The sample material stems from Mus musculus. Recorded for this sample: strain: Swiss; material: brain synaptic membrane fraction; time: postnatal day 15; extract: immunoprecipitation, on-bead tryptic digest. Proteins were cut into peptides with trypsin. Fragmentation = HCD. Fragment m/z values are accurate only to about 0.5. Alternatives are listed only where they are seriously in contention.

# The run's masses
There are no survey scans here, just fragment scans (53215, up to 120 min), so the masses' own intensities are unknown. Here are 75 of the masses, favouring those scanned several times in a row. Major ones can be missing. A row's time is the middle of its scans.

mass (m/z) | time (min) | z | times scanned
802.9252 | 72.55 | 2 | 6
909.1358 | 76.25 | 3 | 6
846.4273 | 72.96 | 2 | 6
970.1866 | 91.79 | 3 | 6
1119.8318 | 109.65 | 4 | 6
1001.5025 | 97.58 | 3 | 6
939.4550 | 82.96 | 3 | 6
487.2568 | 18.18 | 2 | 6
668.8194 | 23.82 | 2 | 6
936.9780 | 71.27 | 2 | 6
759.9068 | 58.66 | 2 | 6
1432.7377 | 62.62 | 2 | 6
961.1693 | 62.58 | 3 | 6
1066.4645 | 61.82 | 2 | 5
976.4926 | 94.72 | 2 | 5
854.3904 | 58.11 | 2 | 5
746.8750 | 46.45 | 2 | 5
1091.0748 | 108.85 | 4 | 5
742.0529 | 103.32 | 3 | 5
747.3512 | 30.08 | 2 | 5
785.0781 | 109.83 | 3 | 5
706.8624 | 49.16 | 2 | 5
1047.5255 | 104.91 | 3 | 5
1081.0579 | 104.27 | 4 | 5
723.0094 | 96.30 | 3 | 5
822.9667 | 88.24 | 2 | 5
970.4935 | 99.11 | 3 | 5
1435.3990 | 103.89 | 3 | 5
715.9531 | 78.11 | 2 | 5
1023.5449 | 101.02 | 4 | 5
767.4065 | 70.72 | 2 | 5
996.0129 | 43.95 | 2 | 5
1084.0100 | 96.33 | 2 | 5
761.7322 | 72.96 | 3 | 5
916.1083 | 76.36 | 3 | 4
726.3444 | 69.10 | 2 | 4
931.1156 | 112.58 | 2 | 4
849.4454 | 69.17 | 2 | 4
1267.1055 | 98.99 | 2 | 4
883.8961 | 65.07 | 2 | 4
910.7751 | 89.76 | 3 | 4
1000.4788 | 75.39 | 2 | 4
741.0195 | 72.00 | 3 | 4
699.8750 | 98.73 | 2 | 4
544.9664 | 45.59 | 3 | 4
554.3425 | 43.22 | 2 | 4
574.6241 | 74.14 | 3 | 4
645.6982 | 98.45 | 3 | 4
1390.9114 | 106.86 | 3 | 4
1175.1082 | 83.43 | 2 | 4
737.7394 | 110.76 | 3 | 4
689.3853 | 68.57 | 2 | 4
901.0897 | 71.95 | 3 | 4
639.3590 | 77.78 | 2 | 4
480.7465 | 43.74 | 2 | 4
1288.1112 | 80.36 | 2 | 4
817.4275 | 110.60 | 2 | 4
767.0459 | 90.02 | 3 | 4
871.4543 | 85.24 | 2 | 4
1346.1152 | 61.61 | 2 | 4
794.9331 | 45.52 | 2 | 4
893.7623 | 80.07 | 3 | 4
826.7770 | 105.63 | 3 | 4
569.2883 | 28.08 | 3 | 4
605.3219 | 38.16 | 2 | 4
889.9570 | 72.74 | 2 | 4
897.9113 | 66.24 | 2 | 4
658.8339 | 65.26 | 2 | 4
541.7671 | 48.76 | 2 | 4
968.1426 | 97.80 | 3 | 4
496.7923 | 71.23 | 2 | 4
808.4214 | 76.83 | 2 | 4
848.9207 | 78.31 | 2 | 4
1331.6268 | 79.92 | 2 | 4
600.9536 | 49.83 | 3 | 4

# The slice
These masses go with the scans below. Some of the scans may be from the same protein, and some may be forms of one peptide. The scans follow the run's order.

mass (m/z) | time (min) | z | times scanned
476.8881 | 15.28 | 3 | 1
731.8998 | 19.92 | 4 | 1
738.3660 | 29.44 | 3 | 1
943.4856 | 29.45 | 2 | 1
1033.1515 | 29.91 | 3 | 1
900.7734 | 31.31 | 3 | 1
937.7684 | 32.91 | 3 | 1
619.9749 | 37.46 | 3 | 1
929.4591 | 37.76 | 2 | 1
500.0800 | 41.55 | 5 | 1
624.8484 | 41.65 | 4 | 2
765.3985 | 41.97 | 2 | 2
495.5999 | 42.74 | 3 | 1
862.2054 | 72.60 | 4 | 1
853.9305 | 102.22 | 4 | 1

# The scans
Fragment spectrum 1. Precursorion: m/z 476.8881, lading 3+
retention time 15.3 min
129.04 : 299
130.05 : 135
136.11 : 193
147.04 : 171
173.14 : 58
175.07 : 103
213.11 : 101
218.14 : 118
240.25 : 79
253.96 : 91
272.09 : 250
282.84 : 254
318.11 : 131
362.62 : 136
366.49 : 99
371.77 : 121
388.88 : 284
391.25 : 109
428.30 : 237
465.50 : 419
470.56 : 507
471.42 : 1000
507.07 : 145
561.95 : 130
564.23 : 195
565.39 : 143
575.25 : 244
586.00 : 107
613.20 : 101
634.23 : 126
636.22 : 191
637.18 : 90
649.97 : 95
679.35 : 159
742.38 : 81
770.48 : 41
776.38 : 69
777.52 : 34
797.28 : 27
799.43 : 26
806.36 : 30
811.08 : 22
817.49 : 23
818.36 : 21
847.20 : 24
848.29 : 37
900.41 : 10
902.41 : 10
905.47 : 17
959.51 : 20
Annotated peaks:
- y_1 +K, 147.04
- y_5, 564.23
- y_5^2, 282.84
- y_6 +D, 679.35
- y_7 +P, 776.38
- y_7^2, 388.88
- y_8 +E, 905.47
- y_10^3 +HE, 391.25
- y_1-H2O, 129.04
- b_5-NH3, 636.22
- b_7-H2O, 847.20
- b_7-NH3, 848.29
- b_11^3 or y_11-H2O^3, 428.30
- y_4 or b_4-NH3, 507.07
- b_5-NH3 isotope, 637.18
- y_7 isotope, 777.52
Peptide call: QEHEEPDGGFRK
Conf.: near certain, 99%
From: Protein phosphatase 1 regulatory subunit 12C (Ppp1r12c, Q3UMT1)

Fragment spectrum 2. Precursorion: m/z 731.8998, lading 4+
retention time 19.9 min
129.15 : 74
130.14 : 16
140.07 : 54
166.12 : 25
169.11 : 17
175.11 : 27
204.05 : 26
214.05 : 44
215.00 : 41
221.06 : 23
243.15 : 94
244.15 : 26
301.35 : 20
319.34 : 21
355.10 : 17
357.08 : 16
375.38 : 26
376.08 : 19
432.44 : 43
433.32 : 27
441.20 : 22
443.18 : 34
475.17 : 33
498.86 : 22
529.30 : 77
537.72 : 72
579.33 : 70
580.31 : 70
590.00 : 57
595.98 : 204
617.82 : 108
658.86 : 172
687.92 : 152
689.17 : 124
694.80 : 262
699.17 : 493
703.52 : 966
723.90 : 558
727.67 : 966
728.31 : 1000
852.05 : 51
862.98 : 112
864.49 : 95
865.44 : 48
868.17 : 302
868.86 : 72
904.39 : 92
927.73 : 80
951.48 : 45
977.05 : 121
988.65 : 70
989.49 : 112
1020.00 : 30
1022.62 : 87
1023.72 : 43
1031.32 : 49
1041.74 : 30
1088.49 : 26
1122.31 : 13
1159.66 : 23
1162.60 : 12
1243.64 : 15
Annotated peaks:
- y_1 +R, 175.11
- y_3 +TV, 375.38
- y_4 +G, 432.44
- y_5 +P, 529.30
- y_8 +PTH, 864.49
- y_9 +S, 951.48
- y_10 +A, 1022.62
- y_12^2 +PA, 595.98
- y_14^2 +QH, 728.31
- y_19^2, 988.65
- b_2 +RG, 214.05
- b_6^2, 319.34
- b_11, 1159.66
- b_16^2, 868.17
- b_20^2, 1031.32
- b_20^3, 687.92
- a_1, 129.15
- b_19^3 or b_12^2, 658.86
- precursor-H2O^4, 727.67
- y_8 isotope, 865.44
- y_10 isotope, 1023.72
Peptide call: RGHSAQIAKPIRPGQHPAASPTHPGTVR
Conf.: near certain, 99%
From: Kinesin-1 heavy chain (Kif5b, Q61768)

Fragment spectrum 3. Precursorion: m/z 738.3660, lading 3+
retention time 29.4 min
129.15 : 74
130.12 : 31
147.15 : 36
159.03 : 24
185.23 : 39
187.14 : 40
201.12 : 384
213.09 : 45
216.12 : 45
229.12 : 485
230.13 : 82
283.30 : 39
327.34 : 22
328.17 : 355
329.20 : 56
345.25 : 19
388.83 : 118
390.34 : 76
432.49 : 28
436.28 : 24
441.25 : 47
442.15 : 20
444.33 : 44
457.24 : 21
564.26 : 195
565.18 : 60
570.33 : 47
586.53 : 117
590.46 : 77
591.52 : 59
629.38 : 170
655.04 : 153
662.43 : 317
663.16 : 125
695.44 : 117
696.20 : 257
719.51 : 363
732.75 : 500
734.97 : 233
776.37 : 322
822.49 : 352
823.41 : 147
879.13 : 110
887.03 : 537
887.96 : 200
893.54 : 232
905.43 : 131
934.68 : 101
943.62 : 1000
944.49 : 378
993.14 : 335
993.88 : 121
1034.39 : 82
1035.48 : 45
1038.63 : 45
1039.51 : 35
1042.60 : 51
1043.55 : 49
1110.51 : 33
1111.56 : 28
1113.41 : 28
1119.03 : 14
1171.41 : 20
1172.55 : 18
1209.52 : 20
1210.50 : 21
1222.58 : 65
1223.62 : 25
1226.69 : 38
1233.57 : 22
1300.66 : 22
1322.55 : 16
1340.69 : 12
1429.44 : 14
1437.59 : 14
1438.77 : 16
Against scan 1, the neutral mass is about 784.43 Da heavier. Recurring here: scan 1's y_1, y_5, y_7, y_7^2 and y_8.
Annotated peaks:
- y_1 +K, 147.15
- y_5, 564.26
- y_7 +PD, 776.37
- y_7^2, 388.83
- y_8 +E, 905.43
- y_9 +E, 1034.39
- y_10 +H, 1171.41
- y_10^2, 586.53
- y_11 +E, 1300.66
- y_14^2 +SKQ, 822.49
- y_15^2 +E, 887.03
- y_16^2 +L, 943.62
- y_17^2 +V, 993.14
- y_17^3, 662.43
- b_2 +DL, 229.12
- b_3 +V, 328.17
- b_4 +L, 441.25
- b_5 +E, 570.33
- b_8^2 +SKQ, 457.24
- b_9 +E, 1042.60
- b_10^2 +H, 590.46
- b_11^2 +E, 655.04
- b_12 +E, 1437.59
- b_12^2, 719.51
- y_1-H2O, 129.15
- y_16-H2O^2, 934.68
- a_2, 201.12
- a_6 or y_16^3, 629.38
- y_5 isotope, 565.18
- y_9 isotope, 1035.48
- y_10 isotope, 1172.55
Peptide call: DLVLESKQEHEEPDGGFRK
Conf.: near certain, 99%
From: Protein phosphatase 1 regulatory subunit 12C (Ppp1r12c, Q3UMT1)

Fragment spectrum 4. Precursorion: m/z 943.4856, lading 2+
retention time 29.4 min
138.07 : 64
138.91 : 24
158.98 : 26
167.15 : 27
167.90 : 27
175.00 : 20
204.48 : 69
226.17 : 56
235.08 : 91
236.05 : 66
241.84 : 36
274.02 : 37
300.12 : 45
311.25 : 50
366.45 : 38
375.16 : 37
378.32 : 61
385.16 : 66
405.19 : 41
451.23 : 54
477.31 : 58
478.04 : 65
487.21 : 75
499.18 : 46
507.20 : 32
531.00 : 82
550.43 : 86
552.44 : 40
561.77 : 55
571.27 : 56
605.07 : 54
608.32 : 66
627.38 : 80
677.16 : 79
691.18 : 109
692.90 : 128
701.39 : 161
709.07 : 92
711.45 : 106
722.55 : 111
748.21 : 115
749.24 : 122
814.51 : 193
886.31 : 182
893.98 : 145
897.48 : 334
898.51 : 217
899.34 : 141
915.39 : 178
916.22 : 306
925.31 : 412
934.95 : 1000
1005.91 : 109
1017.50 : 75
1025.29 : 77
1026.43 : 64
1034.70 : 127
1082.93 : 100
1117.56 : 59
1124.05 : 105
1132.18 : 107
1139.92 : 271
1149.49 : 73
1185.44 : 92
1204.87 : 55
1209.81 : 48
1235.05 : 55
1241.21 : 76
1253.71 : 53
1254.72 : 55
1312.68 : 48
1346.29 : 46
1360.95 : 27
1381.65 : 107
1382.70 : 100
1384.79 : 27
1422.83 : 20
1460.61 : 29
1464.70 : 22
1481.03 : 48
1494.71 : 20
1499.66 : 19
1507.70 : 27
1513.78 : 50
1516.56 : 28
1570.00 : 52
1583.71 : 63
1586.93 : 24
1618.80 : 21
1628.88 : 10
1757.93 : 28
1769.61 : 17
Annotated peaks:
- y_5, 375.16
- y_6 +R, 531.00
- y_8 +GL, 701.39
- y_10 +PV, 897.48
- y_13 +NNQ, 1253.71
- y_14 +Q, 1381.65
- y_14^2, 691.18
- y_16^2 +FV, 814.51
- y_18^2 +GS, 886.31
- y_19^2 +G, 915.39
- b_12, 1185.44
- y_4-H2O, 300.12
- b_6-H2O, 487.21
- b_15-NH3, 1494.71
- a_6, 477.31
- y_7-NH3 or y_13^2, 627.38
- y_10 isotope, 898.51
- y_14 isotope, 1382.70
Peptide call: GGGSFVQNNQPVGLRGGGGK
Conf.: near certain, 99%
From: Kinesin-1 heavy chain (Kif5b, Q61768)

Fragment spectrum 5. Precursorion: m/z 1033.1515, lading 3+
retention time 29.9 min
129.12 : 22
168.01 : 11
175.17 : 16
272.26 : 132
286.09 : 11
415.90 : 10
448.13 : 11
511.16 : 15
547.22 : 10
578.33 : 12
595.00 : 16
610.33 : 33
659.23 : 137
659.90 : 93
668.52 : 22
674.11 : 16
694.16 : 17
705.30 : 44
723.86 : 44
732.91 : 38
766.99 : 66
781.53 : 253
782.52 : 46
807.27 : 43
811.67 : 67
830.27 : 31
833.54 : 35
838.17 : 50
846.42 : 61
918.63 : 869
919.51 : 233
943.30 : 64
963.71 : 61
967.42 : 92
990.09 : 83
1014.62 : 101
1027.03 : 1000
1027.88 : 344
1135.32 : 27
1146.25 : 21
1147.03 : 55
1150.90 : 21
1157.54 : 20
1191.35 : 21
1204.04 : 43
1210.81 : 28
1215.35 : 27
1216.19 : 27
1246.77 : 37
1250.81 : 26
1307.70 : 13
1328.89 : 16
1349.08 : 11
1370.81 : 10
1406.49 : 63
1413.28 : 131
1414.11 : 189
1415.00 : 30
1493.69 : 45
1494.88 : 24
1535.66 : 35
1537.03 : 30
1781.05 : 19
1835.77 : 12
Annotated peaks:
- y_1 +R, 175.17
- y_2 +P, 272.26
- y_6, 668.52
- y_15, 1535.66
- y_30^3, 990.09
- b_2 +ER, 286.09
- b_14^2, 659.23
- b_15^2 +E, 723.86
- b_25^2, 1215.35
- b_29^2, 1413.28
- b_11-H2O, 1014.62
- b_16^2 or b_8, 781.53
- b_20^2 or y_19-H2O^2, 967.42
- precursor-H2O^3, 1027.03
Peptide call: ERRPGGAGGPPIGDEDEGGEASAEHPAVEPR isolated at M+1
Conf.: near certain, 99%
From: Protein phosphatase 1 regulatory subunit 12C (Ppp1r12c, Q3UMT1)

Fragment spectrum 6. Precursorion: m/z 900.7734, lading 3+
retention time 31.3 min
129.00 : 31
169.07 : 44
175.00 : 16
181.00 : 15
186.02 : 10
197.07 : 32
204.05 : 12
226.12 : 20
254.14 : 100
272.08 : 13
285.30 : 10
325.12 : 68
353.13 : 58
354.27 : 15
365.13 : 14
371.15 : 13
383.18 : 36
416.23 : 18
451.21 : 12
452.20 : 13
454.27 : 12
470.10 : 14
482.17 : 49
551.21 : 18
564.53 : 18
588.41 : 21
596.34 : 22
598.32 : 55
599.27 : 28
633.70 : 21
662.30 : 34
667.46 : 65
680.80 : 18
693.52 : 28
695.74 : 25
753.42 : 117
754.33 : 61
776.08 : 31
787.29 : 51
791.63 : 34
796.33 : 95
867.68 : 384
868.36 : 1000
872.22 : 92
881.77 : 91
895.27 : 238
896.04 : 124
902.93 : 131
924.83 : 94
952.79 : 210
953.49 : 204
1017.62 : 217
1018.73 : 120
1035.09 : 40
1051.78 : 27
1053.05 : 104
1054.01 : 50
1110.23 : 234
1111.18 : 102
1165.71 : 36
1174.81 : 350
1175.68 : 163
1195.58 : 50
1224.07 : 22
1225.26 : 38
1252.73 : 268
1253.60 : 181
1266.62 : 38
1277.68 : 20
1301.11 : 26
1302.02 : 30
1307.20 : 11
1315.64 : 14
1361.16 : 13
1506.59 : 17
Annotated peaks:
- y_12, 1195.58
- y_12^2, 598.32
- y_13 +A, 1266.62
- y_13^2, 633.70
- y_18^2, 924.83
- y_19^2 +G, 952.79
- y_20^2 +E, 1017.62
- y_21^2 +A, 1053.05
- y_22^2 +N, 1110.23
- y_23^2 +E, 1174.81
- y_24^2 +V, 1224.07
- y_25^2 +G, 1252.73
- y_26^2 +P, 1301.11
- b_2 +VP, 197.07
- b_3 +G, 254.14
- b_4 +V, 353.13
- b_5 +E, 482.17
- b_6 +N, 596.34
- b_7 +A, 667.46
- b_8 +E, 796.33
- b_15^2, 753.42
- b_21^2, 1051.78
- y_23-H2O^2, 1165.71
- a_2, 169.07
- y_26^3 or y_17-NH3^2, 867.68
- b_4 isotope, 354.27
Peptide call: VPGVENAEGPAQREAPEGQGQGPQAAR
Conf.: near certain, 99%
From: Protein phosphatase 1 regulatory subunit 12C (Ppp1r12c, Q3UMT1)

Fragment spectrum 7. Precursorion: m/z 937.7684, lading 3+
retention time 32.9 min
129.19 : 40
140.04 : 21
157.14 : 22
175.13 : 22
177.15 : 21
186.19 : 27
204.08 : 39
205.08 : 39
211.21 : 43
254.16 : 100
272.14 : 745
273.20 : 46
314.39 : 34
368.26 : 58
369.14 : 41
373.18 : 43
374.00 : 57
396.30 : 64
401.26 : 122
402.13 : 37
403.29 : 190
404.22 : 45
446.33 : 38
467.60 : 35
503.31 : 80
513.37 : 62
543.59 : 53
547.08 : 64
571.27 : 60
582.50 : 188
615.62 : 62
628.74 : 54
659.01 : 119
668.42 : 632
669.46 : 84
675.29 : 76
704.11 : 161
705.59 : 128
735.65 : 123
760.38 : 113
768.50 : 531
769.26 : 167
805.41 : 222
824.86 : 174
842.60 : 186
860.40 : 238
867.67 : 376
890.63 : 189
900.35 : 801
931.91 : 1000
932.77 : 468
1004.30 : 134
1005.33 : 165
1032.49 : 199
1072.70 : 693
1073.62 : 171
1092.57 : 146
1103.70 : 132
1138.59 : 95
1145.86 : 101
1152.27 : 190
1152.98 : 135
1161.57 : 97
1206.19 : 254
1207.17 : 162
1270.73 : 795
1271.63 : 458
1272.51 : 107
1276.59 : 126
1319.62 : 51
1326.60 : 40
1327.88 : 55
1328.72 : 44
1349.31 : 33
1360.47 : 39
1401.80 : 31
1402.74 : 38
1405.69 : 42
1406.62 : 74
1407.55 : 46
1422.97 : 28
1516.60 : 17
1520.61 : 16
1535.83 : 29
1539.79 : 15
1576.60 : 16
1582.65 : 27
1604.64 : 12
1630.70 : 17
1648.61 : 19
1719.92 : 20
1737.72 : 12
Annotated peaks:
- y_1 +R, 175.13
- y_2 +P, 272.14
- y_3 +E, 401.26
- y_5 +AV, 571.27
- y_6 +P, 668.42
- y_7 +H, 805.41
- y_7^2, 403.29
- y_9^2 +AE, 503.31
- y_10 +S, 1092.57
- y_11^2 +A, 582.50
- y_13^2 +GE, 675.29
- y_14 +G, 1406.62
- y_14^2, 704.11
- y_15 +E, 1535.83
- y_15^2, 768.50
- y_17^2 +ED, 890.63
- b_2 +RP, 254.16
- b_4 +GG, 368.26
- b_12, 1032.49
- b_13 +E, 1161.57
- b_14 +D, 1276.59
- b_15 +E, 1405.69
- b_17^2 +GG, 760.38
- b_18 +E, 1648.61
- b_18^2, 824.86
- b_22^2, 1004.30
- b_23^2 +H, 1072.70
- b_26^2 +PAV, 1206.19
- b_27^2 +E, 1270.73
- y_1-H2O, 157.14
- b_11-NH3, 900.35
- b_18-H2O, 1630.70
- a_1, 129.19
- b_10 or b_19^2, 860.40
- precursor-H2O^3, 931.91
- y_3 isotope, 402.13
- y_6 isotope, 669.46
- y_14 isotope, 1407.55
Peptide call: RPGGAGGPPIGDEDEGGEASAEHPAVEPR
Conf.: near certain, 99%
From: Protein phosphatase 1 regulatory subunit 12C (Ppp1r12c, Q3UMT1)

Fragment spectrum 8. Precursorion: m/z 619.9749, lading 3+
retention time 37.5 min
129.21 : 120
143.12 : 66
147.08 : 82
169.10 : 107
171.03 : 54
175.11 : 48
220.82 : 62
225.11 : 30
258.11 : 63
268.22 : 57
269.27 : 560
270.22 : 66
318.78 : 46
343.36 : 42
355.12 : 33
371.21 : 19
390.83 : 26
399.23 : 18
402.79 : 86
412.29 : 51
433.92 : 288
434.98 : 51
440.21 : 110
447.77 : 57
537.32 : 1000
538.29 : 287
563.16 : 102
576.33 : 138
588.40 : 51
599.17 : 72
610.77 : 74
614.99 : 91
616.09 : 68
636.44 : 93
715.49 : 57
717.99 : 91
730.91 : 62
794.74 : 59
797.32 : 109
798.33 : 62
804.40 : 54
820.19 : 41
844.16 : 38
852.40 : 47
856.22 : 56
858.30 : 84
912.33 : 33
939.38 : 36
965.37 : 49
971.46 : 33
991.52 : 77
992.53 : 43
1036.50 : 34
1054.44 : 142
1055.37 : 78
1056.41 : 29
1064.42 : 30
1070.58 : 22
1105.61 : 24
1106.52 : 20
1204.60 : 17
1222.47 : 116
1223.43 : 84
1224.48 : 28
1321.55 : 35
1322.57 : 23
Annotated peaks:
- y_1 +R, 175.11
- y_4 +PPA, 440.21
- y_4^2, 220.82
- y_5 +P, 537.32
- y_5^2, 269.27
- y_6 +V, 636.44
- y_6^2, 318.78
- y_8 +PA, 804.40
- y_8^2, 402.79
- y_19^2, 858.30
- b_2 +AA, 143.12
- b_3 +D, 258.11
- b_4 +P, 355.12
- b_5 +G, 412.29
- b_11, 852.40
- b_12 +S, 939.38
- b_13 +D, 1054.44
- b_14^2 +P, 576.33
- b_15 +A, 1222.47
- b_16 +V, 1321.55
- b_13-H2O, 1036.50
- b_15-H2O, 1204.60
- b_13 isotope, 1055.37
- b_15 isotope, 1223.43
- b_16 isotope, 1322.57
Peptide call: AADPGPGSGAASDPAVPPPAR
Conf.: near certain, 99%
From: Protein phosphatase 1 regulatory subunit 12C (Ppp1r12c, Q3UMT1)

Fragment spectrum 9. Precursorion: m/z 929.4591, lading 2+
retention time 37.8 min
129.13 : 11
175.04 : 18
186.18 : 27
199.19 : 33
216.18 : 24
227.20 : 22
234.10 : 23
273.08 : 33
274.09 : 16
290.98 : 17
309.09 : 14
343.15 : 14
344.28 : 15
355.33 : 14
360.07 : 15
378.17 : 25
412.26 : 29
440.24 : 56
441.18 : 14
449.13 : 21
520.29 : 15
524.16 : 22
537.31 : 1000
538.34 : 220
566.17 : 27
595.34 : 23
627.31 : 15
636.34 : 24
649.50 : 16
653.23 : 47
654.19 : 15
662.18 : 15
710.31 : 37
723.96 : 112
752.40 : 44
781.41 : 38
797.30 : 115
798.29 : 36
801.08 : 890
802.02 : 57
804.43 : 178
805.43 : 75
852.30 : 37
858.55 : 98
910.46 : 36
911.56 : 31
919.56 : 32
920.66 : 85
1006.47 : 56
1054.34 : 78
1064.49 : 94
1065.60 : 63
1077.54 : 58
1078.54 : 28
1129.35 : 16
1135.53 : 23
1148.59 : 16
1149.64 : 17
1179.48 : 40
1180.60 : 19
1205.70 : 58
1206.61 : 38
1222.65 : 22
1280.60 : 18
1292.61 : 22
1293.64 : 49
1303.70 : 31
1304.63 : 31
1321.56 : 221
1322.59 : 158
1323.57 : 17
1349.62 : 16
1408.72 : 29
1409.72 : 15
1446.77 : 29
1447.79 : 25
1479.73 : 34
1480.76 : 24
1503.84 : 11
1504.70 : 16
The same neutral mass as scan 8, in a different charge state and at about the same time. The peaks in common include scan 8's b_15, b_16, y_1, y_4, y_5, y_6, y_8 and y_19^2.
Annotated peaks:
- y_1 +R, 175.04
- y_3 +PA, 343.15
- y_4 +P, 440.24
- y_5 +P, 537.31
- y_6 +V, 636.34
- y_8 +PA, 804.43
- y_9 +D, 919.56
- y_10 +S, 1006.47
- y_11 +A, 1077.54
- y_13 +GA, 1205.70
- y_14 +S, 1292.61
- y_16 +PG, 1446.77
- y_16^2, 723.96
- y_17^2 +G, 752.40
- y_18^2 +P, 801.08
- y_19^2 +D, 858.55
- b_5, 412.26
- b_7 +PG, 566.17
- b_8 +S, 653.23
- b_9 +G, 710.31
- b_10 +A, 781.41
- b_11 +A, 852.30
- b_13 +SD, 1054.34
- b_15 +PA, 1222.65
- b_16 +V, 1321.56
- b_16-H2O, 1303.70
- a_16, 1293.64
- precursor-H2O^2, 920.66
- y_4 isotope, 441.18
- y_5 isotope, 538.34
- b_8 isotope, 654.19
- y_8 isotope, 805.43
- y_11 isotope, 1078.54
- y_13 isotope, 1206.61
- b_16 isotope, 1322.59
- y_16 isotope, 1447.79
Peptide call: AADPGPGSGAASDPAVPPPAR
Conf.: near certain, 99%
From: Protein phosphatase 1 regulatory subunit 12C (Ppp1r12c, Q3UMT1)

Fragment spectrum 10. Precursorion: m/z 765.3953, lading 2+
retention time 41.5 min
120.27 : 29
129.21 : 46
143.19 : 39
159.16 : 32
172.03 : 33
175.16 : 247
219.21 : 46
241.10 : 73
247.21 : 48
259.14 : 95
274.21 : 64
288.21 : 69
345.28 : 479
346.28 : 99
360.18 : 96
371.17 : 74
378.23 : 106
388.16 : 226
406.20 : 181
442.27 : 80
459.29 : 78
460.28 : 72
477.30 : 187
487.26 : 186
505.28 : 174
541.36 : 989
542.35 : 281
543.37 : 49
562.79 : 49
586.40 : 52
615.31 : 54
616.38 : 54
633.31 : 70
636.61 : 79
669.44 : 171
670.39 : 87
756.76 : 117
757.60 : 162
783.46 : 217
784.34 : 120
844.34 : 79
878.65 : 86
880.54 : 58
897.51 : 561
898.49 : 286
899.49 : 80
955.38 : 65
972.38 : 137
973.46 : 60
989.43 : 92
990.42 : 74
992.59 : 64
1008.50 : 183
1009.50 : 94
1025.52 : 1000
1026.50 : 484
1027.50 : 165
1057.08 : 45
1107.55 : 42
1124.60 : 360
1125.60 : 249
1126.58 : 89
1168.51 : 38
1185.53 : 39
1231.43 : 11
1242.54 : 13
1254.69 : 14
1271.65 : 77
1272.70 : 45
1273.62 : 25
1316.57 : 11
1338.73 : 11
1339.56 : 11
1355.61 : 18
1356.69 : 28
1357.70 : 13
Against scan 4, this peptide measures about 356.18 Da lighter. The peaks in common include scan 4's b_12. Moved by the same mass: scan 4's y_6 to 175.16 (y_1 here), y_8 to 345.28 (y_3 here), y_10 to 541.36 (y_5 here), y_13 to 897.51 (y_8 here), y_14 to 1025.52 (y_9 here).
Annotated peaks:
- y_1 +R, 175.16
- y_2 +L, 288.21
- y_3 +G, 345.28
- y_5 +PV, 541.36
- y_6 +Q, 669.44
- y_7 +N, 783.46
- y_8 +N, 897.51
- y_9 +Q, 1025.52
- y_10 +V, 1124.60
- y_10^2, 562.79
- y_11 +F, 1271.65
- y_11^2, 636.61
- b_3 +GGG, 172.03
- b_4 +S, 259.14
- b_5 +F, 406.20
- b_6 +V, 505.28
- b_7 +Q, 633.31
- b_10 +NNQ, 989.43
- b_12 +PV, 1185.53
- b_13 +G, 1242.54
- b_14 +L, 1355.61
- y_8-NH3, 880.54
- y_9-NH3, 1008.50
- y_10-NH3, 1107.55
- y_11-NH3, 1254.69
- b_4-H2O, 241.10
- b_5-H2O, 388.16
- b_6-H2O, 487.26
- b_7-H2O, 615.31
- b_7-NH3, 616.38
- b_9-NH3, 844.34
- b_10-NH3, 972.38
- b_12-NH3, 1168.51
- b_14-NH3, 1338.73
- a_5, 378.23
- a_6, 477.30
- y_5 isotope, 542.35
- y_6 isotope, 670.39
- y_7 isotope, 784.34
- y_8 isotope, 898.49
- b_10-NH3 isotope, 973.46
- b_10 isotope, 990.42
- y_9-NH3 isotope, 1009.50
- y_9 isotope, 1026.50
- y_10 isotope, 1125.60
- y_11 isotope, 1272.70
- b_14-NH3 isotope, 1339.56
Peptide call: GGGSFVQNNQPVGLR
Conf.: near certain, 99%
From: Kinesin-1 heavy chain (Kif5b, Q61768)

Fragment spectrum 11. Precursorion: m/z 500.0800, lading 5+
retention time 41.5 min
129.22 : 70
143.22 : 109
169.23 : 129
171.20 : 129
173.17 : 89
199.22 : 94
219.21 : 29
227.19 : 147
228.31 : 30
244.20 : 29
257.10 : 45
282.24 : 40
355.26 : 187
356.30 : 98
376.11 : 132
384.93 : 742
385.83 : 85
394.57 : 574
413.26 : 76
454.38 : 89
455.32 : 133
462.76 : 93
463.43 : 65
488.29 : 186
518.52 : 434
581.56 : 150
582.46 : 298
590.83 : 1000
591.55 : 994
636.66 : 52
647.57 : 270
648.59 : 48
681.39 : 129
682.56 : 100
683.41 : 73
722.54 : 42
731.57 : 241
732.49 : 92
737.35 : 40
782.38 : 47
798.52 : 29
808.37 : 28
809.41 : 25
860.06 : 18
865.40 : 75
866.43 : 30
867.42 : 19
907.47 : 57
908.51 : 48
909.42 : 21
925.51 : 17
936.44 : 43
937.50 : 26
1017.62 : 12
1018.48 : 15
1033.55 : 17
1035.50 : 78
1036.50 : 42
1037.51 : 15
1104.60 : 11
Annotated peaks:
- y_6^2, 384.93
- y_10^2, 590.83
- y_11^2 +L, 647.57
- y_13^2 +PA, 731.57
- y_13^3, 488.29
- b_2 +VA, 171.20
- b_5 +GKV, 455.32
- b_7 +PE, 681.39
- b_9 +PE, 907.47
- b_9^2, 454.38
- b_10 +Q, 1035.50
- b_10^2, 518.52
- y_13-H2O^2, 722.54
- b_16-H2O^2, 798.52
- a_2, 143.22
- b_10 isotope, 1036.50
Peptide call: VAGKVPEPEQPALPSLDPSRRPR
Conf.: near certain, 99%
From: Protein phosphatase 1 regulatory subunit 12C (Ppp1r12c, Q3UMT1)

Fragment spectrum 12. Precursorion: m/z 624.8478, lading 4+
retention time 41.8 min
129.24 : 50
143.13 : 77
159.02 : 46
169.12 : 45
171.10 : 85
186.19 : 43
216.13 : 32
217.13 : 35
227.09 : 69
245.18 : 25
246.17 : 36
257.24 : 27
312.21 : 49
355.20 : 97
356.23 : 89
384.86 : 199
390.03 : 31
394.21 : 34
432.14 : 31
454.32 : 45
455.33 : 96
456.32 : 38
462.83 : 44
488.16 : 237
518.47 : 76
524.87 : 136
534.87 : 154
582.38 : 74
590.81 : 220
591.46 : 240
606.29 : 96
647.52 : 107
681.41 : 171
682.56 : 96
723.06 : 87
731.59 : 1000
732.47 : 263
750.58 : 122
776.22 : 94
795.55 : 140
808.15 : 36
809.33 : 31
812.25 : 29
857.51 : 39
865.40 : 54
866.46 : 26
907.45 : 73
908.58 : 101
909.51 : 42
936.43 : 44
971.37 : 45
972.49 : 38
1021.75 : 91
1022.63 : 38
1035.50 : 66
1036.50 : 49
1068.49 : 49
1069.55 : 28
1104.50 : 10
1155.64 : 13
Same neutral mass as scan 11, in a different charge state and at about the same time. Shared peaks include scan 11's b_9^2, b_10, b_10^2, y_6^2, y_10^2, y_11^2, y_13^2 and y_13^3.
Annotated peaks:
- y_6^2, 384.86
- y_10^2, 590.81
- y_11^2 +L, 647.52
- y_13^2 +PA, 731.59
- y_13^3, 488.16
- y_14^2 +Q, 795.55
- y_16^2 +PE, 908.58
- y_16^3, 606.29
- y_18^2 +PE, 1021.75
- y_21^3 +GKV, 776.22
- b_2 +VA, 171.10
- b_5 +GKV, 455.33
- b_7 +PE, 681.41
- b_9 +PE, 907.45
- b_9^2, 454.32
- b_10 +Q, 1035.50
- b_10^2, 518.47
- a_2, 143.13
- b_5 isotope, 456.32
- b_7 isotope, 682.56
- b_10 isotope, 1036.50
Peptide call: VAGKVPEPEQPALPSLDPSRRPR
Conf.: near certain, 99%
From: Protein phosphatase 1 regulatory subunit 12C (Ppp1r12c, Q3UMT1)

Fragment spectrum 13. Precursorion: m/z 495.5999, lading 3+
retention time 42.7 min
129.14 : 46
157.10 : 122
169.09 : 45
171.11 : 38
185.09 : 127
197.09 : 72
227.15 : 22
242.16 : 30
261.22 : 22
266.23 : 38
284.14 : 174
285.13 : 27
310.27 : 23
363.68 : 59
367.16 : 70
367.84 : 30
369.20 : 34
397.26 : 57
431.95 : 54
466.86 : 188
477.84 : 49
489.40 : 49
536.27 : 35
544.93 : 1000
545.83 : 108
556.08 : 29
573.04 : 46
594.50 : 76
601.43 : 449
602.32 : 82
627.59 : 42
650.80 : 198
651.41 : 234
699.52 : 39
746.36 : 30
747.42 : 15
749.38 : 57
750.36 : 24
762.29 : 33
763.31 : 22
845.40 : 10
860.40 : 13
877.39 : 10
Annotated peaks:
- y_6^2, 367.16
- y_7^2 +E, 431.95
- y_9^2 +PE, 544.93
- y_10^2 +L, 601.43
- y_11^2 +V, 650.80
- y_12^2 +P, 699.52
- y_12^3, 466.86
- b_2 +SP, 185.09
- b_3 +V, 284.14
- b_4 +L, 397.26
- b_3-H2O, 266.23
- a_2 or y_1-H2O, 157.10
Peptide call: SPVLPEEAPFSRR
Conf.: near certain, 99%
From: Protein phosphatase 1 regulatory subunit 12C (Ppp1r12c, Q3UMT1)

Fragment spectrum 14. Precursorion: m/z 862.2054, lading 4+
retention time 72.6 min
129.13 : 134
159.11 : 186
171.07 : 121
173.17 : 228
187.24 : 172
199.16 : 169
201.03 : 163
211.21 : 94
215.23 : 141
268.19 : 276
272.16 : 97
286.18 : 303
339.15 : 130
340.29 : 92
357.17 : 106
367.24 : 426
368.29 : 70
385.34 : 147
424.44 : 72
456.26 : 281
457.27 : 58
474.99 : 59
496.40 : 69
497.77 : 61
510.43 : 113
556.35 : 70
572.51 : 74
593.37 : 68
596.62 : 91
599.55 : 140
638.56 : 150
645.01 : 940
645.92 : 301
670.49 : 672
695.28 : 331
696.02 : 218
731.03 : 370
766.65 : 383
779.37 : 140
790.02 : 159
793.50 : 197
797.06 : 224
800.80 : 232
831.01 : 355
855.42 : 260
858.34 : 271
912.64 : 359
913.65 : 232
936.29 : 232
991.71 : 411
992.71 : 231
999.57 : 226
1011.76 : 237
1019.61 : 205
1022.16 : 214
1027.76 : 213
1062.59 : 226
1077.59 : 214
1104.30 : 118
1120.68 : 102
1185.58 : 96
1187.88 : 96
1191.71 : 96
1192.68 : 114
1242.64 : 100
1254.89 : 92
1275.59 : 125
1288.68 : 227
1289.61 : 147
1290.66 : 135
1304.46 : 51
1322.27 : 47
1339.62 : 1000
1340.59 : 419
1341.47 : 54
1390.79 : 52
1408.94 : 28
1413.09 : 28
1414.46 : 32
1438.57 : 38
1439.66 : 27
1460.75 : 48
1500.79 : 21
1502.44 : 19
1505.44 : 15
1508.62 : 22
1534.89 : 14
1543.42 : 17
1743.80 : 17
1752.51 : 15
Annotated peaks:
- y_4, 456.26
- y_7 +HSV, 779.37
- y_11, 1191.71
- y_11^2, 596.62
- y_12 +P, 1288.68
- y_12^2, 645.01
- y_13^2 +T, 695.28
- y_14 +A, 1460.75
- y_14^2, 731.03
- y_15^2 +A, 766.65
- y_16^2 +E, 831.01
- y_17^2 +Y, 912.64
- y_23^2, 1254.89
- y_24^2 +V, 1304.46
- b_2 +IT, 215.23
- b_5 +PTP, 510.43
- b_24^2, 1275.59
- b_12-NH3, 1242.64
- a_2, 187.24
- a_4, 385.34
- y_10-NH3 or y_30^3, 1077.59
- y_4 isotope, 457.27
- y_12 isotope, 1289.61
Peptide call: ITPTPAQKVPEPFTLYEAATPPSLDHSVPPSR isolated at M+2
Conf.: near certain, 98%
From: Protein phosphatase 1 regulatory subunit 12C (Ppp1r12c, Q3UMT1)

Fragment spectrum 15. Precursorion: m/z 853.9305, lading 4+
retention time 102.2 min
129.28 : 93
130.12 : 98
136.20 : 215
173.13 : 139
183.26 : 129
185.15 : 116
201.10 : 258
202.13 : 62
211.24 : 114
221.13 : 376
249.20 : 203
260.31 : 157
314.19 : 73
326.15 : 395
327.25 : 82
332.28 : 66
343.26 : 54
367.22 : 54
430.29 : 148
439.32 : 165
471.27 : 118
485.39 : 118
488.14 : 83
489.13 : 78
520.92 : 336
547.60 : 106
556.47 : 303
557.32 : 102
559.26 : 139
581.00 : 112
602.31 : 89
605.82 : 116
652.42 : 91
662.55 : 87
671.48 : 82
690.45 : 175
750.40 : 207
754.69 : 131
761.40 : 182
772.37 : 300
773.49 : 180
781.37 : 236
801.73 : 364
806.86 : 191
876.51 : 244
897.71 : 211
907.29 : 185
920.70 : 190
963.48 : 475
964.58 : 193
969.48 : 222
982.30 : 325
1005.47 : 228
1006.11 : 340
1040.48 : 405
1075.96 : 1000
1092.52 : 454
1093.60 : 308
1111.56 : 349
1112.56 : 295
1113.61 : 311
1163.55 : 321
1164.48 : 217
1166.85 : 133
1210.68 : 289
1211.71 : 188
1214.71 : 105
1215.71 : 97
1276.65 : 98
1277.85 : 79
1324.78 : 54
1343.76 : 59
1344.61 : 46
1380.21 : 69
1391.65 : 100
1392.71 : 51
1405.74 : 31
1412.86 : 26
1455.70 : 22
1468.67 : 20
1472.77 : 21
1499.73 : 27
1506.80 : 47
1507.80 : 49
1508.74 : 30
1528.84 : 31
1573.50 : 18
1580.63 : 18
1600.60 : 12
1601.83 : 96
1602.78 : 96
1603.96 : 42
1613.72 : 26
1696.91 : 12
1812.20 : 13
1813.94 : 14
Annotated peaks:
- y_2 +LK, 260.31
- y_4 +GL, 430.29
- y_5 +E, 559.26
- y_6 +M, 690.45
- y_7 +A, 761.40
- y_8 +D, 876.51
- y_9 +S, 963.48
- y_10 +E, 1092.52
- y_11 +A, 1163.55
- y_12 +L, 1276.65
- y_13 +D, 1391.65
- y_15 +PL, 1601.83
- y_15^2, 801.73
- y_29^2, 1468.67
- b_6, 671.48
- b_9 +ANI, 969.48
- b_9^2, 485.39
- b_10 +A, 1040.48
- b_10^2, 520.92
- b_11 +A, 1111.56
- b_11^2, 556.47
- b_12 +V, 1210.68
- b_12^2, 605.82
- b_13 +N, 1324.78
- y_1-NH3, 130.12
- y_16-H2O, 1696.91
- a_2, 249.20
- y_9 isotope, 964.58
- y_10 isotope, 1093.60
- b_11 isotope, 1112.56
- y_11 isotope, 1164.48
- b_12 isotope, 1211.71
- y_13 isotope, 1392.71
- y_15 isotope, 1602.78
Peptide call: YLLSHGANIAAVNSDGDLPLDLAESDAMEGLLK
Conf.: near certain, 99%
From: Protein phosphatase 1 regulatory subunit 12C (Ppp1r12c, Q3UMT1)

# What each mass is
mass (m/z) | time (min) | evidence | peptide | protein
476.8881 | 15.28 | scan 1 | QEHEEPDGGFRK | Ppp1r12c
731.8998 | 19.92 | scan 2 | RGHSAQIAKPIRPGQHPAASPTHPGTVR | Kif5b
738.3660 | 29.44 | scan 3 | DLVLESKQEHEEPDGGFRK | Ppp1r12c
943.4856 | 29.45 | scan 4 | GGGSFVQNNQPVGLRGGGGK | Kif5b
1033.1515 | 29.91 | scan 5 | ERRPGGAGGPPIGDEDEGGEASAEHPAVEPR isolated at M+1 | Ppp1r12c
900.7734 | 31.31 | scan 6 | VPGVENAEGPAQREAPEGQGQGPQAAR | Ppp1r12c
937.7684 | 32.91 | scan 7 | RPGGAGGPPIGDEDEGGEASAEHPAVEPR | Ppp1r12c
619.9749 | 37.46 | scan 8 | AADPGPGSGAASDPAVPPPAR | Ppp1r12c
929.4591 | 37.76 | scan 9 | AADPGPGSGAASDPAVPPPAR | Ppp1r12c
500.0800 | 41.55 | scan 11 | VAGKVPEPEQPALPSLDPSRRPR | Ppp1r12c
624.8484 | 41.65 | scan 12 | VAGKVPEPEQPALPSLDPSRRPR | Ppp1r12c
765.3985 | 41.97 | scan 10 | GGGSFVQNNQPVGLR | Kif5b
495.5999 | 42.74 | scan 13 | SPVLPEEAPFSRR | Ppp1r12c
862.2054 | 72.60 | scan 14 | ITPTPAQKVPEPFTLYEAATPPSLDHSVPPSR isolated at M+2 | Ppp1r12c
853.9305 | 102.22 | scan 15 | YLLSHGANIAAVNSDGDLPLDLAESDAMEGLLK | Ppp1r12c

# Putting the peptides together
- Scans 1, 3, 5, 6, 7, 8, 9, 11, 12, 13, 14 and 15: 10 peptides of Protein phosphatase 1 regulatory subunit 12C (Ppp1r12c, Q3UMT1). These scans cover residues 75-95, 156-188, 366-396, 411-423, 473-504, 574-623 and 667-685 of its 782 residues.
- Scans 2, 4 and 10: 3 peptides of Kinesin-1 heavy chain (Kif5b, Q61768). These scans cover residues 914-961 of its 963 residues.